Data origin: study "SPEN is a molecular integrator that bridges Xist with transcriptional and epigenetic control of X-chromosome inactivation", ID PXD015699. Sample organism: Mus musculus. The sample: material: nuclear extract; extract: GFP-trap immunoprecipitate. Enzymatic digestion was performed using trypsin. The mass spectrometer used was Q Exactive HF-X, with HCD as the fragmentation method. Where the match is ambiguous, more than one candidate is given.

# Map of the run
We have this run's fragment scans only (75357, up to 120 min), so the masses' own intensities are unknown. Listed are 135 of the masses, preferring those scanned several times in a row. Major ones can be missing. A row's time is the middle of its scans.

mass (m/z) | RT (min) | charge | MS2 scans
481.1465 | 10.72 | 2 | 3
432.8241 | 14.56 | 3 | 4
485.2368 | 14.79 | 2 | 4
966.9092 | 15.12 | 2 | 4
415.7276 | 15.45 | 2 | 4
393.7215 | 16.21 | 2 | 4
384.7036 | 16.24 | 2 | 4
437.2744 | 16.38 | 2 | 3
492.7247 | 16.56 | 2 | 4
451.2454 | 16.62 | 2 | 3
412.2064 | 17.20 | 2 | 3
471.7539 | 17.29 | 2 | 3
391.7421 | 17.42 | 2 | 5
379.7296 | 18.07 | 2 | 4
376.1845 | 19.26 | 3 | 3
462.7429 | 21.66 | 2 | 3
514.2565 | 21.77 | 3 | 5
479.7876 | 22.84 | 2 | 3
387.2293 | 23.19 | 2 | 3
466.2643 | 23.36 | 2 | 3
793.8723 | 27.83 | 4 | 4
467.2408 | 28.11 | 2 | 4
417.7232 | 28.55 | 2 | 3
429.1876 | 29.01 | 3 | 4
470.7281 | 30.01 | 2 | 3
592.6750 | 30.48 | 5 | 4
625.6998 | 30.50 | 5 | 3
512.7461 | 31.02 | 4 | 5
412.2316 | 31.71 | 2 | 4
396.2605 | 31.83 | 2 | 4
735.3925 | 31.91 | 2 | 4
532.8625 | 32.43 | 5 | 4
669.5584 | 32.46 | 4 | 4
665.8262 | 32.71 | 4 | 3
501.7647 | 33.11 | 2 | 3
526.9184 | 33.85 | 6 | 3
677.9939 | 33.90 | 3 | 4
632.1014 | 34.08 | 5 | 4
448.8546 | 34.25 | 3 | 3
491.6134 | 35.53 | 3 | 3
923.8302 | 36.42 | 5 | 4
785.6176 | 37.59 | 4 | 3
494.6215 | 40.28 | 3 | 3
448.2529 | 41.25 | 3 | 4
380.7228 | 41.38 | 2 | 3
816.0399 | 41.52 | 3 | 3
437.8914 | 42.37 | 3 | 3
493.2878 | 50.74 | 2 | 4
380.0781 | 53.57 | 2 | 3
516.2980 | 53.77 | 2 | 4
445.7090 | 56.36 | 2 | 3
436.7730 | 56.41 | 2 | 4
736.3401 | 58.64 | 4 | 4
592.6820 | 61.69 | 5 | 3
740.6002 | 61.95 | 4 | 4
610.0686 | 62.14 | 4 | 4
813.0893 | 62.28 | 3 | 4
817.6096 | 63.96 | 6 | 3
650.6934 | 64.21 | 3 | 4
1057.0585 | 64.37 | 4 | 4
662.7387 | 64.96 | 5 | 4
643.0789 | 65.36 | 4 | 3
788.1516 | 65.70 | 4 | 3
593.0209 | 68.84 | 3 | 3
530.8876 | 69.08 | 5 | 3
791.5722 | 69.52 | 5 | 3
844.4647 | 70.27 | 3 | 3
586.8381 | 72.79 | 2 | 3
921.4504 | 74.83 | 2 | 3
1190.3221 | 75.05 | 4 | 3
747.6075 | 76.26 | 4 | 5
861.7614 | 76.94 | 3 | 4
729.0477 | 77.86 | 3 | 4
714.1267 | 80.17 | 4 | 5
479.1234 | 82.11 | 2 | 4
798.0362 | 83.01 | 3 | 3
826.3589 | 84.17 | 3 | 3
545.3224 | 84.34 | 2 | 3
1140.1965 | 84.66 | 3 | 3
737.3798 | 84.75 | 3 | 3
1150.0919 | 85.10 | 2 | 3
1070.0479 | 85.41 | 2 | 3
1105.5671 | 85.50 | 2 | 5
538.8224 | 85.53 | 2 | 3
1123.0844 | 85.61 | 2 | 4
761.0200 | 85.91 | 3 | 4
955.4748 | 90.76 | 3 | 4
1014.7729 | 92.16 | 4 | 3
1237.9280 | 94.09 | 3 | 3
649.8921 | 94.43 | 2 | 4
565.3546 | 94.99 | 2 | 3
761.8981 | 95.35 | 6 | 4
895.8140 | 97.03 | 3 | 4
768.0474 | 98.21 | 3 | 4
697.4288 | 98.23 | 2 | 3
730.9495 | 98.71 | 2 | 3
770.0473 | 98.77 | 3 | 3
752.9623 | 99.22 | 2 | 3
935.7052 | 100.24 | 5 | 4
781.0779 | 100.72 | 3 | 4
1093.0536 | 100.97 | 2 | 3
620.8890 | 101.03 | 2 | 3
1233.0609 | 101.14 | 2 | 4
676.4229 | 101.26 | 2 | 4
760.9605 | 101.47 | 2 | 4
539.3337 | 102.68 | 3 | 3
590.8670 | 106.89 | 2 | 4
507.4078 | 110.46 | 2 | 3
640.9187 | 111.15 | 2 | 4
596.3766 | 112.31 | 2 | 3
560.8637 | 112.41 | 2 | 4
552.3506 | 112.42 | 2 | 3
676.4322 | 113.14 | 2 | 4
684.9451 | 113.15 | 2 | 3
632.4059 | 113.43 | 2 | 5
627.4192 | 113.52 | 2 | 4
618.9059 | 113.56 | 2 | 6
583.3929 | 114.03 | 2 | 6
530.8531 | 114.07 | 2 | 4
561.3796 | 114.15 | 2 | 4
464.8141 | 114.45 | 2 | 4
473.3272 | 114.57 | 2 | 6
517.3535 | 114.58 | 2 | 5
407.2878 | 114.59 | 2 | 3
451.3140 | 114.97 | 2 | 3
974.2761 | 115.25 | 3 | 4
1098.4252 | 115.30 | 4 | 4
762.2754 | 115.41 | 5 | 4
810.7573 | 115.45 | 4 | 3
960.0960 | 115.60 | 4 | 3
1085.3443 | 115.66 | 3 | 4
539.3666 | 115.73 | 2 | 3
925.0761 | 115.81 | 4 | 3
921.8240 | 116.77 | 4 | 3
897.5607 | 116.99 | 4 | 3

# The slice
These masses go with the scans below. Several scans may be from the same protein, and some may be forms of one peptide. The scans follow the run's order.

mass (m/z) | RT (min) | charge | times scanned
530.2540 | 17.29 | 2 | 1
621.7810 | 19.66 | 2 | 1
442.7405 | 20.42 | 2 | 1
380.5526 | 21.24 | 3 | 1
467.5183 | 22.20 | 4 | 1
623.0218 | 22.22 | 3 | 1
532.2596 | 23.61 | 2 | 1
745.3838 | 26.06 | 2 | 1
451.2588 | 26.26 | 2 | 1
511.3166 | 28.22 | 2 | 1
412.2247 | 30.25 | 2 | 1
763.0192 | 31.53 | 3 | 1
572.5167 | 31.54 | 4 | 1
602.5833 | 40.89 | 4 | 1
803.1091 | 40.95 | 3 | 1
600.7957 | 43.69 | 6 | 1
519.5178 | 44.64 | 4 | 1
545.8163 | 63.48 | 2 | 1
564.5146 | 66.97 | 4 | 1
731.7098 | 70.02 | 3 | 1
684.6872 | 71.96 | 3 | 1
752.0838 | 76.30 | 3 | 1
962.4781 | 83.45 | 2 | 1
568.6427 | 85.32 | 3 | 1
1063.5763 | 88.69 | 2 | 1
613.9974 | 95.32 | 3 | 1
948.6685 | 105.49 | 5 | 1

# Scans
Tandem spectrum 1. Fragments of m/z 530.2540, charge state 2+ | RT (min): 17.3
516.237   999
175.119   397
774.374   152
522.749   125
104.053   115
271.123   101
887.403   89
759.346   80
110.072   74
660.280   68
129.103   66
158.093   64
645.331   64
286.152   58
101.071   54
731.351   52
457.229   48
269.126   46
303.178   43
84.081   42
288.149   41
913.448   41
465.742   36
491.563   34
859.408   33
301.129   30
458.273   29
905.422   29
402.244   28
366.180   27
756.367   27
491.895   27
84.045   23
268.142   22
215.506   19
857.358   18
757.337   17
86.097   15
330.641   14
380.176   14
Proposed sequence: M[+15.9949]RE[-18.0106]ENVQR
Certainty: 50%
Other contenders: none of these - 50%
From: Protein BEX1 (Bex1, Q9R224) (or a close relative), if the peptide is right
Annotation:
175.119: y1
303.178: y2
402.244: y3
645.331: y5
756.367: y6
757.337: b6
158.093: y1-NH3
286.152: y2-NH3
84.045: E-H2O immonium
101.071: Q immonium
104.053: M immonium

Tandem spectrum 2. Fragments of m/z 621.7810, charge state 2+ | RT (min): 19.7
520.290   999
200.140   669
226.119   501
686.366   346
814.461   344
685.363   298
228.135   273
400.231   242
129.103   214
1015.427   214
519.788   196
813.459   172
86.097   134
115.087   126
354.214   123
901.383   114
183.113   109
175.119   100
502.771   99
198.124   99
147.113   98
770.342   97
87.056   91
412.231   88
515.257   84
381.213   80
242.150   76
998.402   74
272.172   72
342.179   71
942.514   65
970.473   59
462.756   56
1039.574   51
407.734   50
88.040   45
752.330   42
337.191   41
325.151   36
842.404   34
Proposed sequence: NLNMENDHQK
Certainty: 99%
From: Protein BEX1 (Bex1, Q9R224)
Annotation:
147.113: y1
412.231: y3
770.342: y6
901.383: y7
1015.427: y8
228.135: b2
342.179: b3
129.103: y1-H2O
752.330: y6-H2O
998.402: y8-NH3
325.151: b3-NH3
87.056: a1
200.140: a2
86.097: L/I immonium
88.040: D immonium

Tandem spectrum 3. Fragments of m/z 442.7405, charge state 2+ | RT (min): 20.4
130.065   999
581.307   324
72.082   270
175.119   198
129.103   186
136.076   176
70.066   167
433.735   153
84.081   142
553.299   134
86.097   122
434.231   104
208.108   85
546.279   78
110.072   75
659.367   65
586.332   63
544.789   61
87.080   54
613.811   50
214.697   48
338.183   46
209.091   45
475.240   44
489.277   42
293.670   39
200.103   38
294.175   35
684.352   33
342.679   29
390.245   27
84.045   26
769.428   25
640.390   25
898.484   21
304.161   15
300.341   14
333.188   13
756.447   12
Proposed sequence: QPIAHYR
Certainty: 98%
From: Protein BEX1 (Bex1, Q9R224)
Annotation:
175.119: y1
338.183: y2
475.240: y3
546.279: y4
659.367: y5
208.108: b2-H2O
209.091: b2-NH3
433.735: prec-H2O++
434.231: prec-NH3++
70.066: P immonium
84.045: Q-NH3 immonium
86.097: L/I immonium
110.072: H immonium
136.076: Y immonium

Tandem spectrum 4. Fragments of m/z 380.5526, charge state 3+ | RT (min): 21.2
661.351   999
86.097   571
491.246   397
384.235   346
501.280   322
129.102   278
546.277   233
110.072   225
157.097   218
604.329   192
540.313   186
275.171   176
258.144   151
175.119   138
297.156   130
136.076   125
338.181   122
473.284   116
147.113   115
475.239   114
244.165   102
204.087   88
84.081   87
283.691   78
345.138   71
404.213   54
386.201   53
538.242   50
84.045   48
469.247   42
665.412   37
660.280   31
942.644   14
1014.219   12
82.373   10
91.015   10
Compared with scan 3, this peptide measures about 255.17 Da heavier. Shared peaks include scan 3's y1, y2, y3 and y4.
Proposed sequence: VRQPIAHYR
Certainty: 99%
From: Protein BEX1 (Bex1, Q9R224)
Annotation:
175.119: y1
338.181: y2
475.239: y3
546.277: y4
384.235: b3
665.412: b6
84.045: Q-NH3 immonium
86.097: L/I immonium
110.072: H immonium
136.076: Y immonium

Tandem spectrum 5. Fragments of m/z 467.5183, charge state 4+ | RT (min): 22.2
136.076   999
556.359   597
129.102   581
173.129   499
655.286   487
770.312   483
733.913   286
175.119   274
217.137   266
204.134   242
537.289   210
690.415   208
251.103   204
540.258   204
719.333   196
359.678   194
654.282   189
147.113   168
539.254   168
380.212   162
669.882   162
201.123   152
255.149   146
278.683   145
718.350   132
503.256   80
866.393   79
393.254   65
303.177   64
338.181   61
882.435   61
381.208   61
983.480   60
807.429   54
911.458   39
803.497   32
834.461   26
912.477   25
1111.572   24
Proposed sequence: VTSLQGRPQDTKPGVKR
Certainty: 90%
From: RNA-binding protein 33 (Rbm33, Q9CXK9)
Annotation:
175.119: y1
556.359: y5
278.683: y5++
393.254: y7++
669.882: y12++
733.913: y13++
201.123: b2
173.129: a2

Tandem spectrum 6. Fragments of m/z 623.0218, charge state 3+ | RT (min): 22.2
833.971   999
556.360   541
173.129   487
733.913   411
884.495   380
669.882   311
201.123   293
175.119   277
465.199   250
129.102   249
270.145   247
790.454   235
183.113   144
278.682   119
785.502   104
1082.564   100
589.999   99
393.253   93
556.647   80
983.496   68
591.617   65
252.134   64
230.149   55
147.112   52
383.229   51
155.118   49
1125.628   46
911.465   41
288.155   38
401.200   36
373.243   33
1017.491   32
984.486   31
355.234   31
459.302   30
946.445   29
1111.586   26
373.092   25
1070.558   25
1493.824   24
The same neutral mass as scan 5, at another charge and at about the same time. Recurring here: scan 5's b2, y1, y5, y5++, y7++, y12++ and y13++.
Proposed sequence: VTSLQGRPQDTKPGVKR
Certainty: 99%
From: RNA-binding protein 33 (Rbm33, Q9CXK9)
Annotation:
175.119: y1
459.302: y4
556.360: y5
278.682: y5++
785.502: y7
393.253: y7++
1125.628: y10
669.882: y12++
733.913: y13++
790.454: y14++
833.971: y15++
884.495: y16++
589.999: y16+++
201.123: b2
288.155: b3
1082.564: b10
183.113: b2-H2O
270.145: b3-H2O
383.229: b4-H2O
173.129: a2
230.149: int TK

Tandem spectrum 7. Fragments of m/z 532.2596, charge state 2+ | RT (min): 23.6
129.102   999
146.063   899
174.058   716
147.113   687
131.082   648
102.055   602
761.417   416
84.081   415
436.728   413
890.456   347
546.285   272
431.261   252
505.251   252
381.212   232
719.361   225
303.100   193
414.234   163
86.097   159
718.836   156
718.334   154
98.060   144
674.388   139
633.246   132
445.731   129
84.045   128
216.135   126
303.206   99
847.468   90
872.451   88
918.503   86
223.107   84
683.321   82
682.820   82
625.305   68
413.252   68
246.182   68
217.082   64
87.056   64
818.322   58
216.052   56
Proposed sequence: [+42.0106]-MESKDQGVK
Certainty: 99%
From: Protein BEX1 (Bex1, Q9R224)
Annotation:
147.113: y1
246.182: y2
303.206: y3
431.261: y4
216.135: y4++
546.285: y5
674.388: y6
761.417: y7
381.212: y7++
890.456: y8
445.731: y8++
174.058: b1
303.100: b2
633.246: b5
129.102: y1-H2O
413.252: y4-H2O
414.234: y4-NH3
872.451: y8-H2O
436.728: y8-H2O++
146.063: a1
217.082: int ES
84.045: E-H2O immonium
84.081: K-NH3 immonium
102.055: E immonium

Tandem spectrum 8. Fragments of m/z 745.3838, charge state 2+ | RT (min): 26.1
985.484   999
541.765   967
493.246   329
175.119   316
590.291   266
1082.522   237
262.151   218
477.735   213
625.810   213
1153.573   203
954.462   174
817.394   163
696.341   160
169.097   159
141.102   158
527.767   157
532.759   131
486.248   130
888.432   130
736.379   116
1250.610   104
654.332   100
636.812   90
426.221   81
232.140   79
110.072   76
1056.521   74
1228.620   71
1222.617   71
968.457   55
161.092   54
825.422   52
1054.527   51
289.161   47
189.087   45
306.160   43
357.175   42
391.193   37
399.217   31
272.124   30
Proposed sequence: VTPTQSLRSEESR
Certainty: 75%
Other contenders: none of these - 25%
From: DNA replication licensing factor MCM4 (Mcm4, P49717), if the peptide is right
Annotation:
175.119: y1
262.151: y2
391.193: y3
1228.620: b11
636.812: y11-NH3++
736.379: prec-H2O++
Another precursor seems to contribute: TSTLRHEEQPAPAYEVHNR, 3+, precursor 745.70. Ions: b2 189.087, y2 289.161, y3 426.221, y5 654.332, y6 817.394, b7 825.422, y7 888.432, b8 954.462, y8 985.484, y9 1056.521, b9 1082.522, y10 1153.573, b11 1250.610

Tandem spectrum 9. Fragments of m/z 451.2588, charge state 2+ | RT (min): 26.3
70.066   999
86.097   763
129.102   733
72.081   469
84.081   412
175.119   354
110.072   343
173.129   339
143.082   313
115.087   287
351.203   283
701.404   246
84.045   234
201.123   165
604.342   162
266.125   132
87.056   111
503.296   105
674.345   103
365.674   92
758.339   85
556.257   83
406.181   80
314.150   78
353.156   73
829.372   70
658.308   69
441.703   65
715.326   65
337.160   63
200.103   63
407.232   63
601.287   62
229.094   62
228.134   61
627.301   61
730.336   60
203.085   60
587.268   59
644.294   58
Proposed sequence: VTPTQSLR
Certainty: 95%
From: DNA replication licensing factor MCM4 (Mcm4, P49717)
Annotation:
175.119: y1
503.296: y4
604.342: y5
701.404: y6
351.203: y6++
201.123: b2
173.129: a2
70.066: P immonium
72.081: V immonium
84.045: Q-NH3 immonium
86.097: L/I immonium

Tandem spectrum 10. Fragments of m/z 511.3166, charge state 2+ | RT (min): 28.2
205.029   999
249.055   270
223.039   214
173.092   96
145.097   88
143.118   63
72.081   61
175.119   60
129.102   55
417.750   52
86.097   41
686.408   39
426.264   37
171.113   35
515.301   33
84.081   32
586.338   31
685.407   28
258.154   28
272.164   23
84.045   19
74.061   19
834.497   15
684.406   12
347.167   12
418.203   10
Proposed sequence: AVPIRVNPR
Certainty: 90%
From: DNA replication licensing factor MCM4 (Mcm4, P49717)
Annotation:
175.119: y1
426.264: y7++
171.113: b2
834.497: y7-NH3
417.750: y7-NH3++
143.118: a2
72.081: V immonium
86.097: L/I immonium

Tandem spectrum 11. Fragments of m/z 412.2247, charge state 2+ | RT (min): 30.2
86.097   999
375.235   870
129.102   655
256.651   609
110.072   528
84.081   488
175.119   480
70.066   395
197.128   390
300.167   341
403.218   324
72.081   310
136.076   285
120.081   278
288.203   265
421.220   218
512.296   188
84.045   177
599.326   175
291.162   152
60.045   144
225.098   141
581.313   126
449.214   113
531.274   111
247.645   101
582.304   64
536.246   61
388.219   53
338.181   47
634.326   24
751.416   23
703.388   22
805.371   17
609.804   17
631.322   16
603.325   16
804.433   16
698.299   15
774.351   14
Proposed sequence: [-17.0265]-QLSHSLR
Certainty: 99%
From: Protein BEX1 (Bex1, Q9R224) (or a close relative)
Annotation:
175.119: y1
288.203: y2
375.235: y3
512.296: y4
256.651: y4++
599.326: y5
300.167: y5++
449.214: b4
536.246: b5
247.645: y4-H2O++
581.313: y5-H2O
582.304: y5-NH3
291.162: y5-H2O++
631.322: b6-H2O
84.045: a1
197.128: a2
421.220: a4
403.218: prec-H2O++
225.098: int SH
338.181: int LSH
60.045: S immonium
86.097: L/I immonium
110.072: H immonium

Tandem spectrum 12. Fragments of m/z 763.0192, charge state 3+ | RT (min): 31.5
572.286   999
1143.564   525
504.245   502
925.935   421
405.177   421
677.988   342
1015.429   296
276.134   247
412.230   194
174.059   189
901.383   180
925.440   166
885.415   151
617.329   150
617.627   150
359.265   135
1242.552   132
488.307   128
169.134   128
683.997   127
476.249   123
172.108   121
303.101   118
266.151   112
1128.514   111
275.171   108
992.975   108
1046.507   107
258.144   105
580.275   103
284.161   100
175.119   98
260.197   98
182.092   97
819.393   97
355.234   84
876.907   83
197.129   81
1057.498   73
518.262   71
Compared with scan 7, the neutral mass is about 1223.53 Da heavier. The peaks in common include that scan's b1 and b2. Shifted by that mass, divided by the ion's charge: scan 7's y7++ to 992.975 (y17++ here), y8++ to 1057.498 (y18++ here).
Proposed sequence: [+42.0106]-MESKDQGVKNLNMENDHQK
Certainty: 99%
From: Protein BEX1 (Bex1, Q9R224)
Annotation:
275.171: y2
412.230: y3
901.383: y7
1015.429: y8
1128.514: y9
1242.552: y10
885.415: y15++
992.975: y17++
1057.498: y18++
174.059: b1
303.101: b2
580.275: b10++
258.144: y2-NH3
819.393: y14-NH3++
876.907: y15-NH3++

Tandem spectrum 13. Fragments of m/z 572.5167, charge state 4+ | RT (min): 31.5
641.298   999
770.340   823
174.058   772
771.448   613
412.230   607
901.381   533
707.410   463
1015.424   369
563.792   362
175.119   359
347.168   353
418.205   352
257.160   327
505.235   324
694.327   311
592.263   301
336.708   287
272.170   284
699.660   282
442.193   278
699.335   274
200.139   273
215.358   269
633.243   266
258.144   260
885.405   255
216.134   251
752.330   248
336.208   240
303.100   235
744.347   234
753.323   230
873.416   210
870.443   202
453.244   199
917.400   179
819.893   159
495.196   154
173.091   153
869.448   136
The same neutral mass as scan 12, in a different charge state and at about the same time. Shared peaks include that scan's b1, b2, y3, y7, y8 and y15++.
Proposed sequence: [+42.0106]-MESKDQGVKNLNMENDHQK
Certainty: 99%
From: Protein BEX1 (Bex1, Q9R224)
Annotation:
412.230: y3
641.298: y5
770.340: y6
901.381: y7
1015.424: y8
885.405: y15++
174.058: b1
303.100: b2
917.400: b8
257.160: y2-H2O
258.144: y2-NH3
752.330: y6-H2O
442.193: y7-H2O++
216.134: int SK
495.196: int NDHQ

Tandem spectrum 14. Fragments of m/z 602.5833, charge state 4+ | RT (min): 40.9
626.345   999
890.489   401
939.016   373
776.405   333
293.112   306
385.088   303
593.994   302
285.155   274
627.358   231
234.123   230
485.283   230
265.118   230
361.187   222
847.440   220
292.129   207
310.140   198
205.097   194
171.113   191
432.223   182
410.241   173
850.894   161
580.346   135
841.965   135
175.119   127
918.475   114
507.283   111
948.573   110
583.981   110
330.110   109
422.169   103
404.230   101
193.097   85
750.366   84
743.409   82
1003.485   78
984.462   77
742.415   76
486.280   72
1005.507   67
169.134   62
Proposed sequence: AVNFVPPGANVQHQGQHLRPLK
Certainty: 90%
From: RNA-binding protein 33 (Rbm33, Q9CXK9)
Annotation:
948.573: y8
841.965: y15++
890.489: y16++
593.994: y16+++
939.016: y17++
626.345: y17+++
171.113: b2
285.155: b3
432.223: b4
750.366: b15-NH3++
404.230: a4
361.187: int VNF

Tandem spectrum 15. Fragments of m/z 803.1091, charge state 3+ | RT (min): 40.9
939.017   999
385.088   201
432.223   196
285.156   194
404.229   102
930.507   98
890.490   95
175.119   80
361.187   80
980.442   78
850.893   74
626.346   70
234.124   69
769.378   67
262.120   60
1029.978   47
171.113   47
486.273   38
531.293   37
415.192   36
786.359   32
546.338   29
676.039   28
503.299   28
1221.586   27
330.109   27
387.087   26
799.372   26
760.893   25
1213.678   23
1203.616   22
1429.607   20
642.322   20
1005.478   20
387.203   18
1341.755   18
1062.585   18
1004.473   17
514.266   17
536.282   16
Same neutral mass as scan 14, in a different charge state and at about the same time. The peaks in common include scan 14's b2, b3, b4, y16++ and y17++.
Proposed sequence: AVNFVPPGANVQHQGQHLRPLK
Certainty: 90%
From: RNA-binding protein 33 (Rbm33, Q9CXK9)
Annotation:
1341.755: y11
890.490: y16++
939.017: y17++
171.113: b2
285.156: b3
432.223: b4
531.293: b5
930.507: y17-NH3++
514.266: b5-NH3
404.229: a4
503.299: a5
234.124: int NF-CO
262.120: int NF
361.187: int VNF
536.282: int PPGANV

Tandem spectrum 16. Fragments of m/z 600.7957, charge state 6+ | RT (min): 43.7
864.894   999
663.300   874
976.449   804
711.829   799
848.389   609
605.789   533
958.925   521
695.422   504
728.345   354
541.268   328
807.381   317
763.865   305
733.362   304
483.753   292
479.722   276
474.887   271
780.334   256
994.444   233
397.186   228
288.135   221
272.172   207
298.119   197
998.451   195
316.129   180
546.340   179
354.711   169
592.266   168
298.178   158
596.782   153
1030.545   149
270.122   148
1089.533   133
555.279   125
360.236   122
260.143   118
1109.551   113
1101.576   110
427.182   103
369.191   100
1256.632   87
Proposed sequence: AKPLSPEAQPKEEAKPEAEFPDEDEETRLYR
Certainty: 60%
Other contenders: none of these - 40%
From: RNA-binding protein 33 (Rbm33, Q9CXK9), if the peptide is right
Annotation:
354.711: y5++
483.753: y7++
541.268: y8++
605.789: y9++
663.300: y10++
711.829: y11++
474.887: y11+++
998.451: y16++
596.782: y9-H2O++
298.178: int PLS
427.182: int PEAE
555.279: int PKEEA

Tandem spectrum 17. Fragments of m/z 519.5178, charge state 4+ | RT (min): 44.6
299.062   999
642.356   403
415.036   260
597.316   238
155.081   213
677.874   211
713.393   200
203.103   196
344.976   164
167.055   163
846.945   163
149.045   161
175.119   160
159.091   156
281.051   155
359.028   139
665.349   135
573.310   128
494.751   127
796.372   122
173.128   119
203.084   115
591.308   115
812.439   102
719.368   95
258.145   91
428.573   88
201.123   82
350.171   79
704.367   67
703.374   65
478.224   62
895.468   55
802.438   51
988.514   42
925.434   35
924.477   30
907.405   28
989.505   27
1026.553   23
Proposed sequence: GPMPPNRISHGEVLEWQK
Certainty: 90%
From: Serrate RNA effector molecule homolog (Srrt, Q99MR6)
Annotation:
703.374: y5
802.438: y6
988.514: y8
494.751: y8++
846.945: y14++
895.468: y15++
597.316: y15+++
155.081: b2
258.145: y2-NH3
159.091: W immonium

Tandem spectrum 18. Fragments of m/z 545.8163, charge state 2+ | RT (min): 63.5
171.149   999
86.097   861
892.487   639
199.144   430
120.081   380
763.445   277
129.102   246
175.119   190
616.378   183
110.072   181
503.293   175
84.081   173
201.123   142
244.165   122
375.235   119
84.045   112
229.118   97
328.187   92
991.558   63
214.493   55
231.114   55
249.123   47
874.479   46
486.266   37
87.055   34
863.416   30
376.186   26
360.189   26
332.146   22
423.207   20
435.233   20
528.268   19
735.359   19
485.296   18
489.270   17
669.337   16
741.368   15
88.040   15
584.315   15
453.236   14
Proposed sequence: VVEFLQSLR
Certainty: 99%
From: TERF1-interacting nuclear factor 2 (Tinf2, Q9QXG9)
Annotation:
175.119: y1
375.235: y3
503.293: y4
616.378: y5
763.445: y6
892.487: y7
991.558: y8
199.144: b2
328.187: b3
486.266: y4-NH3
874.479: y7-H2O
171.149: a2
201.123: int SL
229.118: int VE
376.186: int VEF
489.270: int VEFL
84.045: E-H2O immonium
86.097: L/I immonium
120.081: F immonium

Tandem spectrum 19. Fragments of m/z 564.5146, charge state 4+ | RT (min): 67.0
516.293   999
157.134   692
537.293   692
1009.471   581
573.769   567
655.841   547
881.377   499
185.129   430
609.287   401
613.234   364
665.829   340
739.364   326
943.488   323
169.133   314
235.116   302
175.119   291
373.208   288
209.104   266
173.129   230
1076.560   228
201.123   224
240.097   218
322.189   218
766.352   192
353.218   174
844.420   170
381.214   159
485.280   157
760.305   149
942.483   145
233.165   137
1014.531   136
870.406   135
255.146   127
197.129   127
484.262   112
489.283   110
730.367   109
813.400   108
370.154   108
Proposed sequence: QQMQDFFLAHKDEEWFR
Certainty: 99%
From: Serrate RNA effector molecule homolog (Srrt, Q99MR6)
Annotation:
175.119: y1
322.189: y2
766.352: y5
881.377: y6
1009.471: y7
573.769: y8++
609.287: y9++
665.829: y10++
739.364: y11++
870.406: y13++
240.097: b2-NH3
370.154: b3-H2O
613.234: b5-H2O
760.305: b6-H2O

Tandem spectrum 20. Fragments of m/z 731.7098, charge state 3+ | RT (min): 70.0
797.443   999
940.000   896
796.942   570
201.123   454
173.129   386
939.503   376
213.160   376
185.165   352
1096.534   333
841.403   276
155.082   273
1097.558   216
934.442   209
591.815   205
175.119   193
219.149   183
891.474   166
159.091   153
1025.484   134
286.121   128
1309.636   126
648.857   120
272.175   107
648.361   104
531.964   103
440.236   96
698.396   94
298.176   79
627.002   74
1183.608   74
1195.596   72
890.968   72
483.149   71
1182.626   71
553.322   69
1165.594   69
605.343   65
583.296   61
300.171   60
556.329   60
Proposed sequence: LVIWGTDVNVATCKENFQR
Certainty: 90%
From: DNA replication licensing factor MCM4 (Mcm4, P49717)
Annotation:
175.119: y1
1025.484: y8
1195.596: y10
1309.636: y11
841.403: y15++
934.442: y16++
213.160: b2
185.165: a2
159.091: W immonium

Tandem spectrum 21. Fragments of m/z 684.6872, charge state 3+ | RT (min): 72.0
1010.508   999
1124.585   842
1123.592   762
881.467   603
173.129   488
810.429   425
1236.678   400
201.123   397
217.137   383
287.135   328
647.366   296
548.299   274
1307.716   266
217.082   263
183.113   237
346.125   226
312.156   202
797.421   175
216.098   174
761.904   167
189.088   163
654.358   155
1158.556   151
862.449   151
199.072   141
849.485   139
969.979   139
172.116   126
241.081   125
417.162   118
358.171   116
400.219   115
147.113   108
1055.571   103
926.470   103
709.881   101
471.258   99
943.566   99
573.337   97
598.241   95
Proposed sequence: LSEEASQALIEAYVNMRK
Certainty: 99%
From: DNA replication licensing factor MCM4 (Mcm4, P49717)
Annotation:
147.113: y1
548.299: y4
647.366: y5
810.429: y6
881.467: y7
1010.508: y8
1123.592: y9
1236.678: y10
1307.716: y11
654.358: y11++
761.904: y13++
797.421: y14++
926.470: y16++
969.979: y17++
201.123: b2
709.881: y12-NH3++
183.113: b2-H2O
312.156: b3-H2O
173.129: a2
189.088: int SE-CO
199.072: int SE-H2O
216.098: int SQ
217.082: int SE
287.135: int ASQ
346.125: int SEE
358.171: int ASQA
400.219: int SQAL
417.162: int SEEA
1124.585: y9 isotope

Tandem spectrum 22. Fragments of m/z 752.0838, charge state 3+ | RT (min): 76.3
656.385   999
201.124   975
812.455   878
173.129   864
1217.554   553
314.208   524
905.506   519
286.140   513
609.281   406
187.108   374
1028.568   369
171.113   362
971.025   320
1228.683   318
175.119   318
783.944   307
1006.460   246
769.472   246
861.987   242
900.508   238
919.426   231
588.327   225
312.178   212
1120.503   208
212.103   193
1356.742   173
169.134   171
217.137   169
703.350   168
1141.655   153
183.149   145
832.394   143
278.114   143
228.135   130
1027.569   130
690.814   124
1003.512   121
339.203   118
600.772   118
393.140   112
Proposed sequence: SLLMSVGPIQSLQMLPQQRK
Certainty: 99%
From: RNA-binding protein 33 (Rbm33, Q9CXK9)
Annotation:
656.385: y5
769.472: y6
900.508: y7
1028.568: y8
1141.655: y9
1228.683: y10
1356.742: y11
783.944: y13++
812.455: y14++
861.987: y15++
905.506: y16++
971.025: y17++
1027.569: y18++
201.124: b2
314.208: b3
173.129: a2
187.108: int SV
339.203: int PIQ

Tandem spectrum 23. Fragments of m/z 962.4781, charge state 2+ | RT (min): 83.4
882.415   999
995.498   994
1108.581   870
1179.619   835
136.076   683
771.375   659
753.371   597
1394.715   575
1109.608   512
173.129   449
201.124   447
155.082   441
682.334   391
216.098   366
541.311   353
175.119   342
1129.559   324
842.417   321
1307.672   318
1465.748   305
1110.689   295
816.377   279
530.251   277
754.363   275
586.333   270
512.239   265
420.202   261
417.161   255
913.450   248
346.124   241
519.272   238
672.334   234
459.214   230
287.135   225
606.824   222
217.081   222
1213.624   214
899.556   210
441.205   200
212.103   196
Relative to scan 21, this peptide measures about 128.10 Da lighter. Recurring here: scan 21's b2. Moved by the same mass: scan 21's y4 to 420.202 (y3 here), y5 to 519.272 (y4 here), y6 to 682.334 (y5 here), y7 to 753.371 (y6 here), y8 to 882.415 (y7 here).
Proposed sequence: LSEEASQALIEAYVNMR
Certainty: 99%
From: DNA replication licensing factor MCM4 (Mcm4, P49717)
Annotation:
175.119: y1
420.202: y3
519.272: y4
682.334: y5
753.371: y6
882.415: y7
995.498: y8
1108.581: y9
1179.619: y10
1307.672: y11
1394.715: y12
1465.748: y13
201.124: b2
530.251: b5
816.377: b8
512.239: b5-H2O
173.129: a2
216.098: int SQ
217.081: int SE
287.135: int ASQ
346.124: int SEE
417.161: int SEEA
136.076: Y immonium

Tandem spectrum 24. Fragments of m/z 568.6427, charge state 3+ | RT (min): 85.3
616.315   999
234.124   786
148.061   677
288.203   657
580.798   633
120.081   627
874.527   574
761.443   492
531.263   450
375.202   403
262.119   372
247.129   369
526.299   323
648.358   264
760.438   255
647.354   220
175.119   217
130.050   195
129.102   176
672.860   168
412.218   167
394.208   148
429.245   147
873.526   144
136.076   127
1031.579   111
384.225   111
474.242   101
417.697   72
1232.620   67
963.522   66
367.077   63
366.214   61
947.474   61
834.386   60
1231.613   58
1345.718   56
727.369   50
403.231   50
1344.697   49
Proposed sequence: HMIDLSHINVALIVE
Certainty: 99%
From: RNA-binding protein 33 (Rbm33, Q9CXK9)
Annotation:
148.061: y1
247.129: y2
834.386: b7
417.697: b7++
947.474: b8
474.242: b8++
531.263: b9++
580.798: b10++
1231.613: b11
616.315: b11++
1344.697: b12
672.860: b12++
130.050: y1-H2O
1232.620: b11 isotope
Another precursor seems to contribute: NFLLIMDIR, 2+, precursor 567.82. Ions: y1 175.119, b2 262.119, y2 288.203, b3 375.202, y3 403.231, y5 647.354, y6 760.438, y7 873.526

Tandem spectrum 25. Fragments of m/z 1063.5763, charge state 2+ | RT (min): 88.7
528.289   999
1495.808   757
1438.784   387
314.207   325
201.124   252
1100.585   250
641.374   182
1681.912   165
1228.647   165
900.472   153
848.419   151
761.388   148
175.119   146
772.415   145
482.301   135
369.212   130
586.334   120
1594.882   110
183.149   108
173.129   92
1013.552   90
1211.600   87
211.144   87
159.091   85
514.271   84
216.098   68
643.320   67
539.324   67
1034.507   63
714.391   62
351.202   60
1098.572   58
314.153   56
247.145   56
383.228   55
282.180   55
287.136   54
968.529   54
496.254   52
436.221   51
Relative to scan 22, the neutral mass is about 128.09 Da lighter. Recurring here: that scan's b2 and b3. Shifted by that mass: that scan's y5 to 528.289 (y4 here), y6 to 641.374 (y5 here), y7 to 772.415 (y6 here), y8 to 900.472 (y7 here), y9 to 1013.552 (y8 here).
Proposed sequence: SLLMSVGPIQSLQMLPQQR
Certainty: 99%
From: RNA-binding protein 33 (Rbm33, Q9CXK9)
Annotation:
175.119: y1
528.289: y4
641.374: y5
772.415: y6
900.472: y7
1013.552: y8
1100.585: y9
1228.647: y10
1438.784: y12
1495.808: y13
1594.882: y14
1681.912: y15
201.124: b2
314.207: b3
514.271: b5-H2O
173.129: a2
183.149: int PI-CO
211.144: int PI
216.098: int QS

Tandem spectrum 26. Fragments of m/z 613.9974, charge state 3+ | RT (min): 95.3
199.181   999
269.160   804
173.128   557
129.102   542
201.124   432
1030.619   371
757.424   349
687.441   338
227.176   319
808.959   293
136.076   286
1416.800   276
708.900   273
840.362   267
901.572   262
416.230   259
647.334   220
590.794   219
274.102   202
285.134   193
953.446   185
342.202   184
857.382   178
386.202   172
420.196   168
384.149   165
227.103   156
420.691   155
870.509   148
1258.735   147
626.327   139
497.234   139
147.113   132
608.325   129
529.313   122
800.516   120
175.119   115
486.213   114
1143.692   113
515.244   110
Proposed sequence: QSMRQPELIDLLFHL
Certainty: 90%
From: Forkhead box protein R2 (Foxr2, Q3UM89)
Annotation:
269.160: y2
416.230: y3
529.313: y4
757.424: y6
870.509: y7
486.213: b4-NH3
840.362: b7-NH3
420.196: b7-H2O++
420.691: b7-NH3++
953.446: b8-NH3
590.794: b10-H2O++
647.334: b11-H2O++
608.325: prec-NH3+++
342.202: int LID

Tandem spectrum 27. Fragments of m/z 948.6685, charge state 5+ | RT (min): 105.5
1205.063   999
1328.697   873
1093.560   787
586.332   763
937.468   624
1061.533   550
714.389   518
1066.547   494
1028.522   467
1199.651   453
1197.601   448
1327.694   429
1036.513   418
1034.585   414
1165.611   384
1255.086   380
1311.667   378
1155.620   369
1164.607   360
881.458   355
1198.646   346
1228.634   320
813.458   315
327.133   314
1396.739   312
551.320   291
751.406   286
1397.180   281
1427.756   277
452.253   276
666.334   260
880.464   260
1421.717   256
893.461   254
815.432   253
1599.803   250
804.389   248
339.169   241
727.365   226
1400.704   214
Proposed sequence: unassigned

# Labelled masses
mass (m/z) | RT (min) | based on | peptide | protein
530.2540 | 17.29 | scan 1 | M[+15.9949]RE[-18.0106]ENVQR (uncertain) | Bex1 (or a close relative), if the peptide is right
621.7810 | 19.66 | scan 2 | NLNMENDHQK | Bex1
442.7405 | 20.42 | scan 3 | QPIAHYR | Bex1
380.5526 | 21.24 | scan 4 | VRQPIAHYR | Bex1
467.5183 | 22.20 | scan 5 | VTSLQGRPQDTKPGVKR | Rbm33
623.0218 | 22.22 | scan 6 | VTSLQGRPQDTKPGVKR | Rbm33
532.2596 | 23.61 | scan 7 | [+42.0106]-MESKDQGVK | Bex1
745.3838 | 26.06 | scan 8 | VTPTQSLRSEESR (uncertain) | Mcm4, if the peptide is right
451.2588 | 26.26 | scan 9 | VTPTQSLR | Mcm4
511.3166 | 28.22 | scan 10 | AVPIRVNPR | Mcm4
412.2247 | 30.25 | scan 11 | [-17.0265]-QLSHSLR | Bex1 (or a close relative)
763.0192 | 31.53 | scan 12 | [+42.0106]-MESKDQGVKNLNMENDHQK | Bex1
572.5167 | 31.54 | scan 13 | [+42.0106]-MESKDQGVKNLNMENDHQK | Bex1
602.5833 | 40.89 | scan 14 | AVNFVPPGANVQHQGQHLRPLK | Rbm33
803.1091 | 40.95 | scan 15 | AVNFVPPGANVQHQGQHLRPLK | Rbm33
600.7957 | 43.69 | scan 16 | AKPLSPEAQPKEEAKPEAEFPDEDEETRLYR (uncertain) | Rbm33, if the peptide is right
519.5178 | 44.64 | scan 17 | GPMPPNRISHGEVLEWQK | Srrt
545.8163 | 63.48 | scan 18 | VVEFLQSLR | Tinf2
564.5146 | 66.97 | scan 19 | QQMQDFFLAHKDEEWFR | Srrt
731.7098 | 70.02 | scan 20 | LVIWGTDVNVATCKENFQR | Mcm4
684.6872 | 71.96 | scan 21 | LSEEASQALIEAYVNMRK | Mcm4
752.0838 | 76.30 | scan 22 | SLLMSVGPIQSLQMLPQQRK | Rbm33
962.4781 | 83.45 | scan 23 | LSEEASQALIEAYVNMR | Mcm4
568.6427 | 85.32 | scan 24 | HMIDLSHINVALIVE | Rbm33
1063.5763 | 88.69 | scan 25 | SLLMSVGPIQSLQMLPQQR | Rbm33
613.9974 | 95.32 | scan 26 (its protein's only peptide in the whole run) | QSMRQPELIDLLFHL | Foxr2 (rests on one peptide)
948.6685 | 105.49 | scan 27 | unassigned | -

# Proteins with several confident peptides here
- Scans 2, 3, 4, 7, 11, 12 and 13: 6 peptides of Protein BEX1 (Bex1, Q9R224). These scans cover residues 1-19, 58-66 and 103-109 of its 128 residues. 1 of the peptides could also come from a close relative. Scan 1 may belong here too.
- Scans 5, 6, 14, 15, 22, 24 and 25: 5 peptides of RNA-binding protein 33 (Rbm33, Q9CXK9). These scans cover residues 958-979, 1008-1024, 1177-1196 and 1217-1231 of its 1231 residues. Scan 16 may belong here too.
- Scans 9, 10, 20, 21 and 23: 5 peptides of DNA replication licensing factor MCM4 (Mcm4, P49717). These scans cover residues 18-25, 149-167, 395-403 and 701-718 of its 862 residues. Scan 8 may belong here too.
- Scans 17 and 19: 2 peptides of Serrate RNA effector molecule homolog (Srrt, Q99MR6). These scans cover residues 182-198 and 646-663 of its 875 residues.